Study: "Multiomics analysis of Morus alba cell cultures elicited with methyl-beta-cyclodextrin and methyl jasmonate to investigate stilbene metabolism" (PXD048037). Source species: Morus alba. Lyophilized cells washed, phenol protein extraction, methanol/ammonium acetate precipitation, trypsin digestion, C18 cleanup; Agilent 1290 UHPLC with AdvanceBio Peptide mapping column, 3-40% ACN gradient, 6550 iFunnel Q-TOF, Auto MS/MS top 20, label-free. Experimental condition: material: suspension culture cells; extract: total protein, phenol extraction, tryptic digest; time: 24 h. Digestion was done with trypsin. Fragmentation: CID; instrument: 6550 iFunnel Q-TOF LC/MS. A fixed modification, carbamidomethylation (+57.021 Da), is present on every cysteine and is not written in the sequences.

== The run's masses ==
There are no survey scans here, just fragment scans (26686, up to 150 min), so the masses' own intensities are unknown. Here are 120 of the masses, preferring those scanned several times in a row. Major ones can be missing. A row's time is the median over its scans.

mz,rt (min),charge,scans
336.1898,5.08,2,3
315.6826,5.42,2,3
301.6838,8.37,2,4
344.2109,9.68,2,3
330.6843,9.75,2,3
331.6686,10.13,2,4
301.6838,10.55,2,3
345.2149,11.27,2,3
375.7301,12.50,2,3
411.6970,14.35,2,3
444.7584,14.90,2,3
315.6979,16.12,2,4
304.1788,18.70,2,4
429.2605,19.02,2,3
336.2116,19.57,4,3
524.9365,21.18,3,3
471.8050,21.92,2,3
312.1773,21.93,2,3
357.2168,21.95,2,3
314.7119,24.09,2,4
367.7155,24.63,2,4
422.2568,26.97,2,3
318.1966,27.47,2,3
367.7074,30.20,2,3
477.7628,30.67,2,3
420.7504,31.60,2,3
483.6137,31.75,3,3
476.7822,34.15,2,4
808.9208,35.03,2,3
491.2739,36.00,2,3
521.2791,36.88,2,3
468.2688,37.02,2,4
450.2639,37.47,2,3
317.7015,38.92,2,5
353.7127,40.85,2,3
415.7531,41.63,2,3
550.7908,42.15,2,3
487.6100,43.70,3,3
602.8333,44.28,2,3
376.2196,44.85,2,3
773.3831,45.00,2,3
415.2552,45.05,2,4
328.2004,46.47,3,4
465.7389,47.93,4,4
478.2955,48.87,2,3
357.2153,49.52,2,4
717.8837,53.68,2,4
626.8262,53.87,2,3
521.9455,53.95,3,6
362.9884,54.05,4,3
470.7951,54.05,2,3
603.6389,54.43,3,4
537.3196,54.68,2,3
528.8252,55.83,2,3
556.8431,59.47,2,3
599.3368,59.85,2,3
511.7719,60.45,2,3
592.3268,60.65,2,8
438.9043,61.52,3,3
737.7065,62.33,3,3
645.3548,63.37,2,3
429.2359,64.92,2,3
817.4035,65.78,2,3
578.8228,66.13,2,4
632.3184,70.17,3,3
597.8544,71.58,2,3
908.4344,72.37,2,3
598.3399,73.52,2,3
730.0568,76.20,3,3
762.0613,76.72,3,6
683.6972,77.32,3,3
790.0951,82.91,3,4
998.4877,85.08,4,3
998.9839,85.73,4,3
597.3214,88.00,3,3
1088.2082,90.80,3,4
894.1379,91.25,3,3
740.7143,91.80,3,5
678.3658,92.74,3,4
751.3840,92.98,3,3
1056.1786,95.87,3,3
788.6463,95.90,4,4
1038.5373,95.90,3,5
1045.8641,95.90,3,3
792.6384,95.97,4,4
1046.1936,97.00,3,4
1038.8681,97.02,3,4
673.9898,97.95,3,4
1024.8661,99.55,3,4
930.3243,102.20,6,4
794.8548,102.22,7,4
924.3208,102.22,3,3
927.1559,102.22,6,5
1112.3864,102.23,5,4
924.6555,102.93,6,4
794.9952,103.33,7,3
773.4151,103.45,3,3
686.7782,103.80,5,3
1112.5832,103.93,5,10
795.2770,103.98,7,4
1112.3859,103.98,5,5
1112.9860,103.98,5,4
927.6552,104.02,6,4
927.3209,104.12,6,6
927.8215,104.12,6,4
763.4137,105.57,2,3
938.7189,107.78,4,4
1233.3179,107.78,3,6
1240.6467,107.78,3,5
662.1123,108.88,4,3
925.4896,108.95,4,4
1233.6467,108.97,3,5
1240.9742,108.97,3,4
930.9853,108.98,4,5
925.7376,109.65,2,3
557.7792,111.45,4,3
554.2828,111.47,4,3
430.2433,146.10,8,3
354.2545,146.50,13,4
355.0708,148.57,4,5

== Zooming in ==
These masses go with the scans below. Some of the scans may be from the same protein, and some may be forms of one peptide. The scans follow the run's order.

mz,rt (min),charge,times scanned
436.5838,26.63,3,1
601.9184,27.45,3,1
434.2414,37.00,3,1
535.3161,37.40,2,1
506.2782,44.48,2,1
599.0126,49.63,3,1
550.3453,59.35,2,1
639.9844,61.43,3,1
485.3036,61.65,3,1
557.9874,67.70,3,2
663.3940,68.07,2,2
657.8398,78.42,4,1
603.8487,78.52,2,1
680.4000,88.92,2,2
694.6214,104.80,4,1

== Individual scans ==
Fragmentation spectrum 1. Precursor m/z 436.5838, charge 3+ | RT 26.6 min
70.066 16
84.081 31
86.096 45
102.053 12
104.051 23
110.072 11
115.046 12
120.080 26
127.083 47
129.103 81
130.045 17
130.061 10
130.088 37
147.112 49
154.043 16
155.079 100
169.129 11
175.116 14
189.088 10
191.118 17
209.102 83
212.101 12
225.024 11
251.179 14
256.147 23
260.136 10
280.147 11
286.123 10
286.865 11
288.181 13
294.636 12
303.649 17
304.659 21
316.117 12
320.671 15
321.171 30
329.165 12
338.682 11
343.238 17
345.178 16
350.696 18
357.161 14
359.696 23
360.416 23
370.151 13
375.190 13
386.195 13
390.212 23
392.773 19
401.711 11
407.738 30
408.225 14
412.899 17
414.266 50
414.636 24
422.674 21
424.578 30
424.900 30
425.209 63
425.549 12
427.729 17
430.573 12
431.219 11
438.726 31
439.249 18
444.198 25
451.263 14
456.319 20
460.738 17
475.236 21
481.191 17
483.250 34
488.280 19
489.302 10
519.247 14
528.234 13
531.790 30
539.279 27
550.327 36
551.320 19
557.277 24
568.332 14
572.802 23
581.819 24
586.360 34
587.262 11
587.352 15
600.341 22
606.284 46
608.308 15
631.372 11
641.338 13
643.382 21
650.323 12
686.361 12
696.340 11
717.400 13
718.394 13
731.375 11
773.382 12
Suggested sequence: AHGEETVKIPVK
Chance of being right: 95%
Protein: Late embryogenesis abundant protein Lea14-A (L484_020339, W9RF40, Morus notabilis)
Explained peaks:
- 147.112: y1 +K
- 343.238: y3 +PV
- 456.319: y4 +I
- 392.773: y7++ +TVK
- 550.327: y10++ +GEE
- 209.102: b2 +AH
- 483.250: b9++
- 531.790: b10++ +P
- 129.103: y1-H2O
- 130.088: y1-NH3
- 572.802: b11-NH3++
- 430.573: parent-H2O+++
- 70.066: imm. P
- 84.081: imm. K-NH3
- 86.096: imm. L/I
- 110.072: imm. H

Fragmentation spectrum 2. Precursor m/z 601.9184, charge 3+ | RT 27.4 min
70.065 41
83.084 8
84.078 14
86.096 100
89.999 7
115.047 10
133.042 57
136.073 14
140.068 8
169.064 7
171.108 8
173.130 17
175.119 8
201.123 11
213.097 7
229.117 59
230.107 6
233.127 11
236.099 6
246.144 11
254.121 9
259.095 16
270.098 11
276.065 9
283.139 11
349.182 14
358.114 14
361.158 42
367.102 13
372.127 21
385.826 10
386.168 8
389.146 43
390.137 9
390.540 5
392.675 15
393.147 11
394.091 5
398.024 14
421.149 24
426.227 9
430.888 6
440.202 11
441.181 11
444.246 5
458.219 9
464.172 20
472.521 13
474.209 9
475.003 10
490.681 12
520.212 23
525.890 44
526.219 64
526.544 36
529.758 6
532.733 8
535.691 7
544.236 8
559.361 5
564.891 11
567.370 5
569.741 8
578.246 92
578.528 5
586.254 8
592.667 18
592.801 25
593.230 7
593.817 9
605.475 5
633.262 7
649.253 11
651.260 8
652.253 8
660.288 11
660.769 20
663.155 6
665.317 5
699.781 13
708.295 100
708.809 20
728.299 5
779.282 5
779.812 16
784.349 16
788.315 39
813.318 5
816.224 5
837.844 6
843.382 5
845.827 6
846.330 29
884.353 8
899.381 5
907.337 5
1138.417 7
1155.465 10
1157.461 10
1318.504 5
Suggested sequence: IDCPYPCNPTCHNR
Chance of being right: 99%
Protein: Pectin acetylesterase (L484_021346, W9SIN9, Morus notabilis)
Explained peaks:
- 175.119: y1 +R
- 426.227: y3 +HN
- 586.254: y4 +C
- 784.349: y6 +PT
- 392.675: y6++
- 1155.465: y9 +PCN
- 578.246: y9++
- 708.295: y11++ +PY
- 788.315: y12++ +C
- 845.827: y13++ +D
- 229.117: b2 +ID
- 389.146: b3 +C
- 649.253: b5 +PY
- 441.181: y7-NH3++
- 651.260: y10-NH3++
- 699.781: y11-NH3++
- 779.812: y12-NH3++
- 728.299: b6-H2O
- 201.123: a2
- 361.158: a3
- 276.065: DC internal
- 70.065: imm. P
- 86.096: imm. L/I
- 133.042: imm. C(cam)
- 136.073: imm. Y

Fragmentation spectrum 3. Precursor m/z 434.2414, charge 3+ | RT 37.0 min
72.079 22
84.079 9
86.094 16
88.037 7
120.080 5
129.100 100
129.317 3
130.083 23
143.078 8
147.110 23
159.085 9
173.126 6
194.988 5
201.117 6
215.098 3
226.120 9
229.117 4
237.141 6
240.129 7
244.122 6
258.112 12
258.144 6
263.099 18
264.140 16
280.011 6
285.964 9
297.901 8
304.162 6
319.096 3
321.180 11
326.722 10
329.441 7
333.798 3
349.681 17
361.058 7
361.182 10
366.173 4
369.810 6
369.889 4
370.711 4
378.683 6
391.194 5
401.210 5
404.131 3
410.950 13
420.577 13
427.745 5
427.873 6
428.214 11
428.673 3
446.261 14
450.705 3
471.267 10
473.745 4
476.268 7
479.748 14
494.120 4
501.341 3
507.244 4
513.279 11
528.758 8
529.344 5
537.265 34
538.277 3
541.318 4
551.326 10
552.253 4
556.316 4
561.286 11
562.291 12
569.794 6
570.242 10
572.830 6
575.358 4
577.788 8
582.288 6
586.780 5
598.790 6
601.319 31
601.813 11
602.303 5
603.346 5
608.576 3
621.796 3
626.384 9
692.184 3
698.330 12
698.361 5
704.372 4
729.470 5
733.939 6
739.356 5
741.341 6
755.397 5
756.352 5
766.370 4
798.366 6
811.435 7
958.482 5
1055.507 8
Suggested sequence: VKDFIHDIGEK
Chance of being right: 90%
Protein: Late embryogenesis abundant protein Lea14-A (L484_020339, W9RF40, Morus notabilis)
Explained peaks:
- 147.110: y1 +K
- 446.261: y4 +IGE
- 561.286: y5 +D
- 349.681: y6++ +H
- 811.435: y7 +I
- 958.482: y8 +F
- 479.748: y8++
- 537.265: y9++ +D
- 601.319: y10++ +K
- 401.210: y10+++
- 603.346: b5
- 370.711: b6++ +H
- 428.214: b7++ +D
- 513.279: b9++ +IG
- 577.788: b10++ +E
- 258.144: y2-H2O
- 1055.507: y9-H2O
- 528.758: y9-NH3++
- 575.358: a5
- 366.173: IHD internal
- 391.194: KDF internal
- 72.079: imm. V
- 86.094: imm. L/I
- 120.080: imm. F

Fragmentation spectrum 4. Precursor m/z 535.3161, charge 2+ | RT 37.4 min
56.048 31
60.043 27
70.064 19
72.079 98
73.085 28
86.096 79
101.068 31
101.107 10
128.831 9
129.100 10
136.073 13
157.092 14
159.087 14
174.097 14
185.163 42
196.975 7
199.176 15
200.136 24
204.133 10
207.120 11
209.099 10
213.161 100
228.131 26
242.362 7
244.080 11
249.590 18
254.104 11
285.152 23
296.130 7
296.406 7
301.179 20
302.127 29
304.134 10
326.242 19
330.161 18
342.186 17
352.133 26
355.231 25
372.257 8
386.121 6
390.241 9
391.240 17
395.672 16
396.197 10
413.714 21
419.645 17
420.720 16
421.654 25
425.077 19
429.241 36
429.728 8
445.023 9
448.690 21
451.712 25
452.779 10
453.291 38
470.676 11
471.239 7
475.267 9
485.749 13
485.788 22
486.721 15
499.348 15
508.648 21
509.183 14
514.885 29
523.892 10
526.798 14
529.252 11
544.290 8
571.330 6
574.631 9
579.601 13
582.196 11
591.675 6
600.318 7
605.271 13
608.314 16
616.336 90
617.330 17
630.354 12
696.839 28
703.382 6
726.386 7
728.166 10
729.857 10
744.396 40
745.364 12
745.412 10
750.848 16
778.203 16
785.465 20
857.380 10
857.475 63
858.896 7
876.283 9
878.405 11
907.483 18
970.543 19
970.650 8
Suggested sequence: VLIQPESVGK
Chance of being right: 99%
Protein: Reticuline oxidase-like protein (L484_025976, W9R7I0, Morus notabilis)
Explained peaks:
- 204.133: y2 +GK
- 390.241: y4 +SV
- 616.336: y6 +PE
- 744.396: y7 +Q
- 857.475: y8 +I
- 429.241: y8++
- 970.543: y9 +L
- 485.788: y9++
- 213.161: b2 +VL
- 326.242: b3 +I
- 726.386: y7-H2O
- 420.720: y8-NH3++
- 185.163: a2
- 526.798: parent-NH3++
- 70.064: imm. P
- 72.079: imm. V
- 86.096: imm. L/I
- 101.107: imm. K

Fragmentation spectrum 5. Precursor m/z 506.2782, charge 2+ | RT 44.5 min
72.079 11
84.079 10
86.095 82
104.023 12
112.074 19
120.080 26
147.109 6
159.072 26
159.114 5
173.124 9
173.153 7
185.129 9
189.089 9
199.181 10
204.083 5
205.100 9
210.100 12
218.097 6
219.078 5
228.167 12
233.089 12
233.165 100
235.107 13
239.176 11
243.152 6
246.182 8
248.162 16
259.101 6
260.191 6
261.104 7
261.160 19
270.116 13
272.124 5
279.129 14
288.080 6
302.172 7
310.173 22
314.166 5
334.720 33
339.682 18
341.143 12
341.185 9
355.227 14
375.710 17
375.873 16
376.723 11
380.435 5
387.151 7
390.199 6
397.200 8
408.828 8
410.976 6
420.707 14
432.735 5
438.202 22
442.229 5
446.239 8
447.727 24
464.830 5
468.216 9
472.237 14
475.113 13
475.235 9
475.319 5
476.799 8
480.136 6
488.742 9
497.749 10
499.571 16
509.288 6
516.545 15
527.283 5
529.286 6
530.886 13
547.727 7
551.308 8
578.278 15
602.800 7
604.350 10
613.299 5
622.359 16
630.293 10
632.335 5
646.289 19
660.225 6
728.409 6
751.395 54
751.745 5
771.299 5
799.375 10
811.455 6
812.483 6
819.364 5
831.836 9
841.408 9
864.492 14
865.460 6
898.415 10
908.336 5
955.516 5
Suggested sequence: FLEAAVAYK
Chance of being right: 99%
Protein: Xylose isomerase (L484_022872, W9S8Y5, Morus notabilis)
Explained peaks:
- 310.173: y2 +YK
- 551.308: y5 +AVA
- 622.359: y6 +A
- 751.395: y7 +E
- 864.492: y8 +L
- 261.160: b2 +FL
- 390.199: b3 +E
- 865.460: b8
- 243.152: b2-H2O
- 233.165: a2
- 272.124: EAA internal
- 72.079: imm. V
- 84.079: imm. K-NH3
- 86.095: imm. L/I
- 120.080: imm. F

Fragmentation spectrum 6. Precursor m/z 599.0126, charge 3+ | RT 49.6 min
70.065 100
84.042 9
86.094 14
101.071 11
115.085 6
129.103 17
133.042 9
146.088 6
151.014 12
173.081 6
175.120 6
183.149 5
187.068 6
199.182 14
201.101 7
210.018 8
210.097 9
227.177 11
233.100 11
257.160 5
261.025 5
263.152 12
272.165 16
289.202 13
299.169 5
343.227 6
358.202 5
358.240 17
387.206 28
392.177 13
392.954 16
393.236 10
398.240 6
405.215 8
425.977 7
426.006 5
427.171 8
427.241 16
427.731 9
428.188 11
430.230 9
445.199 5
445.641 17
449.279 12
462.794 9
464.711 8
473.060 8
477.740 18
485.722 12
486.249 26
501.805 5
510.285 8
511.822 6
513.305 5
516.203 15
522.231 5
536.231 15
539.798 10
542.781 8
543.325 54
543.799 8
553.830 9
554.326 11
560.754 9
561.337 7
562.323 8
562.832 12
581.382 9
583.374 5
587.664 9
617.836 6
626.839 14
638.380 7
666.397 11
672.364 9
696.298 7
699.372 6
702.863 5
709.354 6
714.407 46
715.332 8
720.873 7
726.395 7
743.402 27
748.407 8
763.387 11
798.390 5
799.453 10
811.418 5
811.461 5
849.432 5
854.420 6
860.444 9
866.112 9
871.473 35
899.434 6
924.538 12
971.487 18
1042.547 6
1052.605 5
Suggested sequence: KLIGSTNPLQAEPGTIR
Chance of being right: 99%
Protein: Nucleoside diphosphate kinase (L484_006917, W9SFA4, Morus notabilis)
Explained peaks:
- 175.120: y1 +R
- 543.325: y5
- 272.165: y5++
- 672.364: y6 +E
- 743.402: y7 +A
- 871.473: y8 +Q
- 720.873: y14++
- 714.407: b7
- 811.461: b8 +P
- 924.538: b9 +L
- 1052.605: b10 +Q
- 562.323: b11++ +A
- 626.839: b12++ +E
- 854.420: y8-NH3
- 617.836: b12-H2O++
- 70.065: imm. P
- 86.094: imm. L/I
- 101.071: imm. Q

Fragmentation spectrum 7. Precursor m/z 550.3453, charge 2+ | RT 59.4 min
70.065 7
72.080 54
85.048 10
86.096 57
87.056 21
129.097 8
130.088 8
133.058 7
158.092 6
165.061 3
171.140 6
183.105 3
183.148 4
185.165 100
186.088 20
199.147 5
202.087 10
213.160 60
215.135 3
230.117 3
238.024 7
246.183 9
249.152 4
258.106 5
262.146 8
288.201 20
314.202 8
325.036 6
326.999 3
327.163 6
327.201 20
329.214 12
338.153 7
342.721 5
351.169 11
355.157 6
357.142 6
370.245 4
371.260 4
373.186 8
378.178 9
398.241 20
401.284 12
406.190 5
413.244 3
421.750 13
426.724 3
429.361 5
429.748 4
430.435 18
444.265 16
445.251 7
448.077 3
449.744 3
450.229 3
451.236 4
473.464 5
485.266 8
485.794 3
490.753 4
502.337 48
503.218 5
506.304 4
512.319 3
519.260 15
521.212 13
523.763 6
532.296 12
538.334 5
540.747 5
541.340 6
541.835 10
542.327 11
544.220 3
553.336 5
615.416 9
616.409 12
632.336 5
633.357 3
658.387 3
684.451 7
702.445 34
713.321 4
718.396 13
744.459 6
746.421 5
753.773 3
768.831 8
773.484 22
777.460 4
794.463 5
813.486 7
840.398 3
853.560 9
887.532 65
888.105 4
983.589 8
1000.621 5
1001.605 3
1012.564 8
Suggested sequence: VINASLTLIR
Chance of being right: 99%
Protein: arginase (L484_025588, W9RJ66, Morus notabilis)
Explained peaks:
- 288.201: y2 +IR
- 401.284: y3 +L
- 502.337: y4 +T
- 615.416: y5 +L
- 702.445: y6 +S
- 773.484: y7 +A
- 887.532: y8 +N
- 444.265: y8++
- 1000.621: y9 +I
- 213.160: b2 +VI
- 327.201: b3 +N
- 398.241: b4 +A
- 485.266: b5 +S
- 158.092: y1-NH3
- 684.451: y6-H2O
- 342.721: y6-H2O++
- 983.589: y9-NH3
- 794.463: b8-H2O
- 185.165: a2
- 370.245: a4
- 541.340: parent-H2O++
- 541.835: parent-NH3++
- 186.088: NA internal
- 72.080: imm. V
- 86.096: imm. L/I
- 87.056: imm. N

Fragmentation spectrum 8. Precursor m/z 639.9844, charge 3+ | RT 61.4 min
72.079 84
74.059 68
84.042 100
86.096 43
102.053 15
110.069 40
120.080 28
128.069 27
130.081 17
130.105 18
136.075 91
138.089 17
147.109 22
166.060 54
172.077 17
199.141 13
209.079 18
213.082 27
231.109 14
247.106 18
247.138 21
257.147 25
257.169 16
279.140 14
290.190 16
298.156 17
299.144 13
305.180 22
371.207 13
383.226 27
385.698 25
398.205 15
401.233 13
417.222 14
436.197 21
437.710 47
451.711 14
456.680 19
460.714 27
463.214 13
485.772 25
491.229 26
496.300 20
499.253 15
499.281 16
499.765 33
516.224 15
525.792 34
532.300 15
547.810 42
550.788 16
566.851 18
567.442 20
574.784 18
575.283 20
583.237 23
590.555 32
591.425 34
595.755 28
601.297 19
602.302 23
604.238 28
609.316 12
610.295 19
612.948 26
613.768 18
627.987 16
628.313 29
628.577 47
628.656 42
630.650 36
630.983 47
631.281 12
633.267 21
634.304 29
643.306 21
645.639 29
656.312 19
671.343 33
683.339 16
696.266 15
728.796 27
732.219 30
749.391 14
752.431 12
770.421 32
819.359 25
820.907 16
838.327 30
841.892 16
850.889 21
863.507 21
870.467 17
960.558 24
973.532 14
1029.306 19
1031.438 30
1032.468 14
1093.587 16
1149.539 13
Suggested sequence: [Formyl]-HIETFYTEVVATHGSAK
Chance of being right: 90%
Protein: Pectin acetylesterase (L484_021346, W9SIN9, Morus notabilis)
Explained peaks:
- 147.109: y1 +K
- 74.059: y1++
- 305.180: y3 +SA
- 499.253: y5 +HG
- 671.343: y7 +AT
- 770.421: y8 +V
- 499.765: y10++ +EV
- 166.060: b1 +[Formyl]-H
- 279.140: b2 +I
- 656.312: b5 +ETF
- 819.359: b6 +Y
- 460.714: b7++ +T
- 850.889: b15++
- 491.229: b4-H2O
- 451.711: b7-H2O++
- 1031.438: b8-H2O
- 516.224: b8-H2O++
- 841.892: b15-H2O++
- 634.304: parent-NH3+++
- 72.079: imm. V
- 84.042: imm. E-H2O
- 86.096: imm. L/I
- 102.053: imm. E
- 110.069: imm. H
- 120.080: imm. F
- 136.075: imm. Y

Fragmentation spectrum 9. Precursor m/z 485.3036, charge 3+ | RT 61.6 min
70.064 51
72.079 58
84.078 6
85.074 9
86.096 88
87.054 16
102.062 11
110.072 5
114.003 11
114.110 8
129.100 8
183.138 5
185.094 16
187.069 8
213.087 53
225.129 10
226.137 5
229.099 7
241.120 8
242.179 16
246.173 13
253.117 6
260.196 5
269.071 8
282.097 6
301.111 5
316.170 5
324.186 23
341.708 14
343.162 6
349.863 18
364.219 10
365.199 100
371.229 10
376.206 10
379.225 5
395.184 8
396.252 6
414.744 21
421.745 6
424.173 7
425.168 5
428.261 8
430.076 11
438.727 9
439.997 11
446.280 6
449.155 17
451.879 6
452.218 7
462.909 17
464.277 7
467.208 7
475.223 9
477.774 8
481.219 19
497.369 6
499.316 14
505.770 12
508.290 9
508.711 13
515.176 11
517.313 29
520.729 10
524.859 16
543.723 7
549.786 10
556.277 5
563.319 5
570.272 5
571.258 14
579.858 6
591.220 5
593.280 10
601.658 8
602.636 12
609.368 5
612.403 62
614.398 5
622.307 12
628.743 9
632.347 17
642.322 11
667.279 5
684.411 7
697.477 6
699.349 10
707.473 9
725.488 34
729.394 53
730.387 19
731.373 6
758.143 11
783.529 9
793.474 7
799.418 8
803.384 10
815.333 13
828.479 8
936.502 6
Suggested sequence: KLISGLIPDAGTIR
Chance of being right: 90%
Protein: Late embryogenesis abundant protein Lea14-A (L484_020339, W9RF40, Morus notabilis)
Explained peaks:
- 446.280: y4
- 517.313: y5 +A
- 632.347: y6 +D
- 729.394: y7 +P
- 365.199: y7++
- 421.745: y8++ +I
- 499.316: b5
- 612.403: b6 +L
- 725.488: b7 +I
- 428.261: y4-H2O
- 707.473: b7-H2O
- 371.229: LISG internal
- 70.064: imm. P
- 86.096: imm. L/I

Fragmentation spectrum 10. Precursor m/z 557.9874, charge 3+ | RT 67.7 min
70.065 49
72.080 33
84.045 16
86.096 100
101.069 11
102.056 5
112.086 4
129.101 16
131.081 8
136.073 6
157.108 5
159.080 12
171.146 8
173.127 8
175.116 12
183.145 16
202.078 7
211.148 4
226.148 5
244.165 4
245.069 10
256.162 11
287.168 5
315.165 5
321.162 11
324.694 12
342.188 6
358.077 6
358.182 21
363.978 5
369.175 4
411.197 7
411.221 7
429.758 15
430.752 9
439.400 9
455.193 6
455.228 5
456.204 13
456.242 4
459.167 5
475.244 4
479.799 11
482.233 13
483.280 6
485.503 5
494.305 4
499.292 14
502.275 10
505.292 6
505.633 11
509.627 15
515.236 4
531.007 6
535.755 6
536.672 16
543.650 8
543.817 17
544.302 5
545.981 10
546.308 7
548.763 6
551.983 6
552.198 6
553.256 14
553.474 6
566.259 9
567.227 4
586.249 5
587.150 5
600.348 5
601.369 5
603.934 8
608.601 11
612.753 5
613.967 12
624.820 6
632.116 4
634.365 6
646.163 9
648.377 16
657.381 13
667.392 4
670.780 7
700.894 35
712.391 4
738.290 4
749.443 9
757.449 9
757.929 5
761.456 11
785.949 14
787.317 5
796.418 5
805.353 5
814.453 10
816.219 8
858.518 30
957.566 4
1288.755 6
Suggested sequence: TGISNIEVPITFRPK
Chance of being right: 99%
Protein: Late embryogenesis abundant protein Lea14-A (L484_020339, W9RF40, Morus notabilis)
Explained peaks:
- 244.165: y2 +PK
- 648.377: y5 +TFR
- 324.694: y5++
- 858.518: y7 +PI
- 429.758: y7++
- 543.817: y9++ +EV
- 657.381: y11++ +NI
- 700.894: y12++ +S
- 505.292: y13+++ +I
- 785.949: y14++ +G
- 129.101: y1-H2O
- 455.228: b5-H2O
- 456.204: b5-NH3
- 796.418: b8-H2O
- 131.081: a2
- 551.983: parent-H2O+++
- 315.165: ISN internal
- 456.242: NIEV internal
- 502.275: TFRP internal
- 70.065: imm. P
- 72.080: imm. V
- 84.045: imm. E-H2O
- 86.096: imm. L/I
- 102.056: imm. E
- 112.086: imm. R-NH3

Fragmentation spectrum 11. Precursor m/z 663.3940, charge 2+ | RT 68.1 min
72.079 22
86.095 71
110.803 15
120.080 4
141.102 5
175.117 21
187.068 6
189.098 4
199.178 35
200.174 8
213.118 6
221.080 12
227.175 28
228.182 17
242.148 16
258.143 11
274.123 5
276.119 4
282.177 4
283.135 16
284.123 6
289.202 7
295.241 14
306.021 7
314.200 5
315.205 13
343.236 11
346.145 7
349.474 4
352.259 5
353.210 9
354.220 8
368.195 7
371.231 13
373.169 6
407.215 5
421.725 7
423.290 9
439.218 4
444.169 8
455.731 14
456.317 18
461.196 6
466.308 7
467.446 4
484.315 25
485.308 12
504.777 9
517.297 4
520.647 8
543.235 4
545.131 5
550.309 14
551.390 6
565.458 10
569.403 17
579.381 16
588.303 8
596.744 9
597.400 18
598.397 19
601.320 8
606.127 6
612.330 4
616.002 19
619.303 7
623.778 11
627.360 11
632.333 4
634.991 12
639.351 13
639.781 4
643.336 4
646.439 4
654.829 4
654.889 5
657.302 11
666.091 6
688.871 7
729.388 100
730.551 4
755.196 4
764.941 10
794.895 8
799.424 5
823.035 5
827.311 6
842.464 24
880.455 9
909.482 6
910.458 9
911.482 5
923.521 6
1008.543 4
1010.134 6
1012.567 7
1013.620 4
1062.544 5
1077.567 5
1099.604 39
Suggested sequence: LISGLIPDAGTIR
Chance of being right: 99%
Protein: Late embryogenesis abundant protein Lea14-A (L484_020339, W9RF40, Morus notabilis)
Explained peaks:
- 175.117: y1 +R
- 632.333: y6
- 729.388: y7 +P
- 842.464: y8 +I
- 1012.567: y10 +GL
- 1099.604: y11 +S
- 550.309: y11++
- 227.175: b2 +LI
- 371.231: b4 +SG
- 484.315: b5 +L
- 597.400: b6 +I
- 466.308: b5-H2O
- 579.381: b6-H2O
- 199.178: a2
- 343.236: a4
- 456.317: a5
- 569.403: a6
- 654.889: parent-NH3++
- 258.143: ISG internal
- 284.123: PDA internal
- 86.095: imm. L/I

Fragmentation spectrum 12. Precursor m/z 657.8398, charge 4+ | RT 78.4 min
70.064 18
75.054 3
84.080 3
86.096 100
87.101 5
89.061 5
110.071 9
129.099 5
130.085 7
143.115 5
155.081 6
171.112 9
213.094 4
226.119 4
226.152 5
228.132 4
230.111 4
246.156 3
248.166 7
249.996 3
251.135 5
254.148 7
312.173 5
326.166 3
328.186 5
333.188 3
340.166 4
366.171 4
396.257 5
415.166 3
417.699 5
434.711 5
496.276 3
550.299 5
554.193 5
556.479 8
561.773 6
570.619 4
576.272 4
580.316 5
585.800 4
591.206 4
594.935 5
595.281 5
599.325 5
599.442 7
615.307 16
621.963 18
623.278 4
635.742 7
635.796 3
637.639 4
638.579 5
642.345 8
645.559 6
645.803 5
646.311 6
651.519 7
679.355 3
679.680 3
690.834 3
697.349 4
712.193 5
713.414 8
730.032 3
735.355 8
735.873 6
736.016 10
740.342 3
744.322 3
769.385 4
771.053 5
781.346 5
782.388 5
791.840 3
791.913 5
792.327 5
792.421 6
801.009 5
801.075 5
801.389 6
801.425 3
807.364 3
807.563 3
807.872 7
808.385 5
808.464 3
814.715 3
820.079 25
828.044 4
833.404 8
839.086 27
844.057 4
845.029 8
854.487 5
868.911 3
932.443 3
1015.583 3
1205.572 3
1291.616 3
Suggested sequence: LGGPVDILHLDAHPDIYHAFEGNK
Chance of being right: 75%
Protein: arginase (L484_025588, W9RJ66, Morus notabilis), if the peptide is right
Explained peaks:
- 645.803: y11++
- 807.364: y14++ +DAH
- 576.272: y15+++ +L
- 932.443: y16++ +H
- 621.963: y16+++
- 697.349: y18+++ +IL
- 801.075: y21+++ +PVD
- 820.079: y22+++ +G
- 615.307: y22++++
- 839.086: y23+++ +G
- 171.112: b2 +LG
- 228.132: b3 +G
- 1015.583: b10
- 771.053: b21+++
- 130.085: y1-NH3
- 143.115: a2
- 254.148: GPV internal
- 328.186: VDI internal
- 70.064: imm. P
- 84.080: imm. K-NH3
- 86.096: imm. L/I
- 110.071: imm. H

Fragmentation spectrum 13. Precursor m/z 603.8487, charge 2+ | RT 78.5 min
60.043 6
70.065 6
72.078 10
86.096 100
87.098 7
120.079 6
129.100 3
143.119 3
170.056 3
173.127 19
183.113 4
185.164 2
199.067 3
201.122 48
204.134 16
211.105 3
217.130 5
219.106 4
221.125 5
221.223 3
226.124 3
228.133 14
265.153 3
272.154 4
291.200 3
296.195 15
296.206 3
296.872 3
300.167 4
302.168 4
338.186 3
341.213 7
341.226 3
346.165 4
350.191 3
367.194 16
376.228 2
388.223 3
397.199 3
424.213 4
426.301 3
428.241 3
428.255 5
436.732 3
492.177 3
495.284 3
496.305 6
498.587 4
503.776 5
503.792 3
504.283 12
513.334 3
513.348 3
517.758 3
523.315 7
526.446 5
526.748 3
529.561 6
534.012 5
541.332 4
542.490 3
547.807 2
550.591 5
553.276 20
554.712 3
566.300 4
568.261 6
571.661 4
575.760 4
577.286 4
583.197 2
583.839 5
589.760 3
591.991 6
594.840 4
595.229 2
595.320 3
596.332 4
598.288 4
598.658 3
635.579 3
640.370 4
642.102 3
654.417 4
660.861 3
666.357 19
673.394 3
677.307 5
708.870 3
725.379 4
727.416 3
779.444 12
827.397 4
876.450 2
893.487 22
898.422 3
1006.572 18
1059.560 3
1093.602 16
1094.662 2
Suggested sequence: ISINLIWYGK
Chance of being right: 99%
Protein: Protein EXORDIUM (L484_012731, W9R7W8, Morus notabilis)
Explained peaks:
- 204.134: y2 +GK
- 367.194: y3 +Y
- 553.276: y4 +W
- 666.357: y5 +I
- 779.444: y6 +L
- 893.487: y7 +N
- 1006.572: y8 +I
- 503.792: y8++
- 1093.602: y9 +S
- 201.122: b2 +IS
- 428.255: b4 +IN
- 541.332: b5 +L
- 654.417: b6 +I
- 129.100: y1-H2O
- 876.450: y7-NH3
- 183.113: b2-H2O
- 296.195: b3-H2O
- 173.127: a2
- 594.840: parent-H2O++
- 228.133: IN internal
- 300.167: IW internal
- 86.096: imm. L/I
- 87.098: imm. L/I isotope

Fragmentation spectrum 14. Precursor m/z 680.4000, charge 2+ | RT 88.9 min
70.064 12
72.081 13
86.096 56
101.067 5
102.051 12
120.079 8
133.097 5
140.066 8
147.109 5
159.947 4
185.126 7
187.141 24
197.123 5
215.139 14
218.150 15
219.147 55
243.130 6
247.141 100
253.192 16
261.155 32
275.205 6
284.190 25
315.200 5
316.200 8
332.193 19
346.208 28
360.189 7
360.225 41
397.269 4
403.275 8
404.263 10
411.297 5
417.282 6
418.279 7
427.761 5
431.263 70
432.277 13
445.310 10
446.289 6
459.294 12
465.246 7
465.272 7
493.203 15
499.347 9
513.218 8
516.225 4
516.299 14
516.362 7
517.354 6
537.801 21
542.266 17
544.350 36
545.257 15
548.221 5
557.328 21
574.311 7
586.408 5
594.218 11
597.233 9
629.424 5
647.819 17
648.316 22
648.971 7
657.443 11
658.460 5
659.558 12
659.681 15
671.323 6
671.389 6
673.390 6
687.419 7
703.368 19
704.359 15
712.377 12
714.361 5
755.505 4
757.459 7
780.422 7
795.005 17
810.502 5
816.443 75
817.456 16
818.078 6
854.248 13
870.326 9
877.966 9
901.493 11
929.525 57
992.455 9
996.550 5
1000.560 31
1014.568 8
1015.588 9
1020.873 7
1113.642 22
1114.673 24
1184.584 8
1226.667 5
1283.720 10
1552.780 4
Suggested sequence: VFLAIIEDLQAK
Chance of being right: 99%
Protein: Pectin acetylesterase (L484_021346, W9SIN9, Morus notabilis)
Explained peaks:
- 218.150: y2 +AK
- 346.208: y3 +Q
- 459.294: y4 +L
- 574.311: y5 +D
- 703.368: y6 +E
- 816.443: y7 +I
- 929.525: y8 +I
- 465.272: y8++
- 1000.560: y9 +A
- 1113.642: y10 +L
- 557.328: y10++
- 247.141: b2 +VF
- 360.225: b3 +L
- 431.263: b4 +A
- 544.350: b5 +I
- 657.443: b6 +I
- 901.493: b8 +ED
- 1014.568: b9 +L
- 219.147: a2
- 671.389: parent-H2O++
- 185.126: LA internal
- 332.193: FLA internal
- 411.297: LAII internal
- 72.081: imm. V
- 86.096: imm. L/I
- 120.079: imm. F

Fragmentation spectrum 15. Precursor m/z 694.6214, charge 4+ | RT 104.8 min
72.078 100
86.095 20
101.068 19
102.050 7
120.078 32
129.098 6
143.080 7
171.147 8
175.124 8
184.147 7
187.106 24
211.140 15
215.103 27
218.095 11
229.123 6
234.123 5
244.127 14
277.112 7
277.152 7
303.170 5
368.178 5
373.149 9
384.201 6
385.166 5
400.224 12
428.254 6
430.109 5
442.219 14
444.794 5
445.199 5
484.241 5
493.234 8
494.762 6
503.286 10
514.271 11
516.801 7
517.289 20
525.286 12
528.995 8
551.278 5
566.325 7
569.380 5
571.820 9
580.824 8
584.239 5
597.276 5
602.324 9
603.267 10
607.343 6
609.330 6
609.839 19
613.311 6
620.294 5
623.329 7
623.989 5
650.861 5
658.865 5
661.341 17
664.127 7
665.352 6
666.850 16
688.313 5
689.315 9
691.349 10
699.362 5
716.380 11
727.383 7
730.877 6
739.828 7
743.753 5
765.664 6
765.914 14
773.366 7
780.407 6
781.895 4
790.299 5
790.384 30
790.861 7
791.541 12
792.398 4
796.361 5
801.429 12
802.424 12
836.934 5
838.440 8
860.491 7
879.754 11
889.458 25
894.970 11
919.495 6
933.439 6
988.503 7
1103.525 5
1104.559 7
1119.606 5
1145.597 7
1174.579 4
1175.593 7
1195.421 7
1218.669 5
Suggested sequence: DVLNILHNLQGDVVAADVVEFNPQR
Chance of being right: 99%
Protein: arginase (L484_025588, W9RJ66, Morus notabilis)
Explained peaks:
- 400.224: y3 +PQR
- 514.271: y4 +N
- 661.341: y5 +F
- 790.384: y6 +E
- 889.458: y7 +V
- 988.503: y8 +V
- 494.762: y8++
- 1174.579: y10 +AD
- 215.103: b2 +DV
- 919.495: b8
- 516.801: b9++ +L
- 580.824: b10++ +Q
- 609.330: b11++ +G
- 666.850: b12++ +D
- 716.380: b13++ +V
- 765.914: b14++ +V
- 801.429: b15++ +A
- 773.366: y6-NH3
- 571.820: b10-H2O++
- 187.106: a2
- 143.080: AA internal
- 72.078: imm. V
- 86.095: imm. L/I
- 120.078: imm. F

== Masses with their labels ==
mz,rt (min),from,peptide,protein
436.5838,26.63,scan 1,AHGEETVKIPVK,Late embryogenesis abundant protein Lea14-A (W9RF40)
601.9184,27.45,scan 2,IDCPYPCNPTCHNR,Pectin acetylesterase (W9SIN9)
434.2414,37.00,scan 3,VKDFIHDIGEK,Late embryogenesis abundant protein Lea14-A (W9RF40)
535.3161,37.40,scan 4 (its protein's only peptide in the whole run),VLIQPESVGK,Reticuline oxidase-like protein (W9R7I0) (rests on one peptide)
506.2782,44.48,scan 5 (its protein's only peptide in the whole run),FLEAAVAYK,Xylose isomerase (W9S8Y5) (rests on one peptide)
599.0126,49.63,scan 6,KLIGSTNPLQAEPGTIR,Nucleoside diphosphate kinase (W9SFA4)
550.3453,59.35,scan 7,VINASLTLIR,arginase (W9RJ66)
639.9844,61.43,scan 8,[Formyl]-HIETFYTEVVATHGSAK,Pectin acetylesterase (W9SIN9)
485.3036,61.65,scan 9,KLISGLIPDAGTIR,Late embryogenesis abundant protein Lea14-A (W9RF40)
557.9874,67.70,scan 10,TGISNIEVPITFRPK,Late embryogenesis abundant protein Lea14-A (W9RF40)
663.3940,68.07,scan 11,LISGLIPDAGTIR,Late embryogenesis abundant protein Lea14-A (W9RF40)
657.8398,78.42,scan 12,LGGPVDILHLDAHPDIYHAFEGNK (uncertain),"arginase (W9RJ66), if the peptide is right"
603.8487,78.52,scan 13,ISINLIWYGK,Protein EXORDIUM (W9R7W8)
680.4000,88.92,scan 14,VFLAIIEDLQAK,Pectin acetylesterase (W9SIN9)
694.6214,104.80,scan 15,DVLNILHNLQGDVVAADVVEFNPQR,arginase (W9RJ66)

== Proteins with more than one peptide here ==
- Scans 1, 3, 9, 10 and 11: 5 peptides of Late embryogenesis abundant protein Lea14-A (L484_020339, W9RF40, Morus notabilis). These scans cover residues 39-49, 107-132 and 248-262 of its 367 residues.
- Scans 2, 8 and 14: 3 peptides of Pectin acetylesterase (L484_021346, W9SIN9, Morus notabilis). These scans cover residues 137-148, 205-221 and 364-377 of its 386 residues.
- Scans 7 and 15: 2 peptides of arginase (L484_025588, W9RJ66, Morus notabilis). These scans cover residues 34-43 and 292-316 of its 340 residues. Scan 12 may belong here too.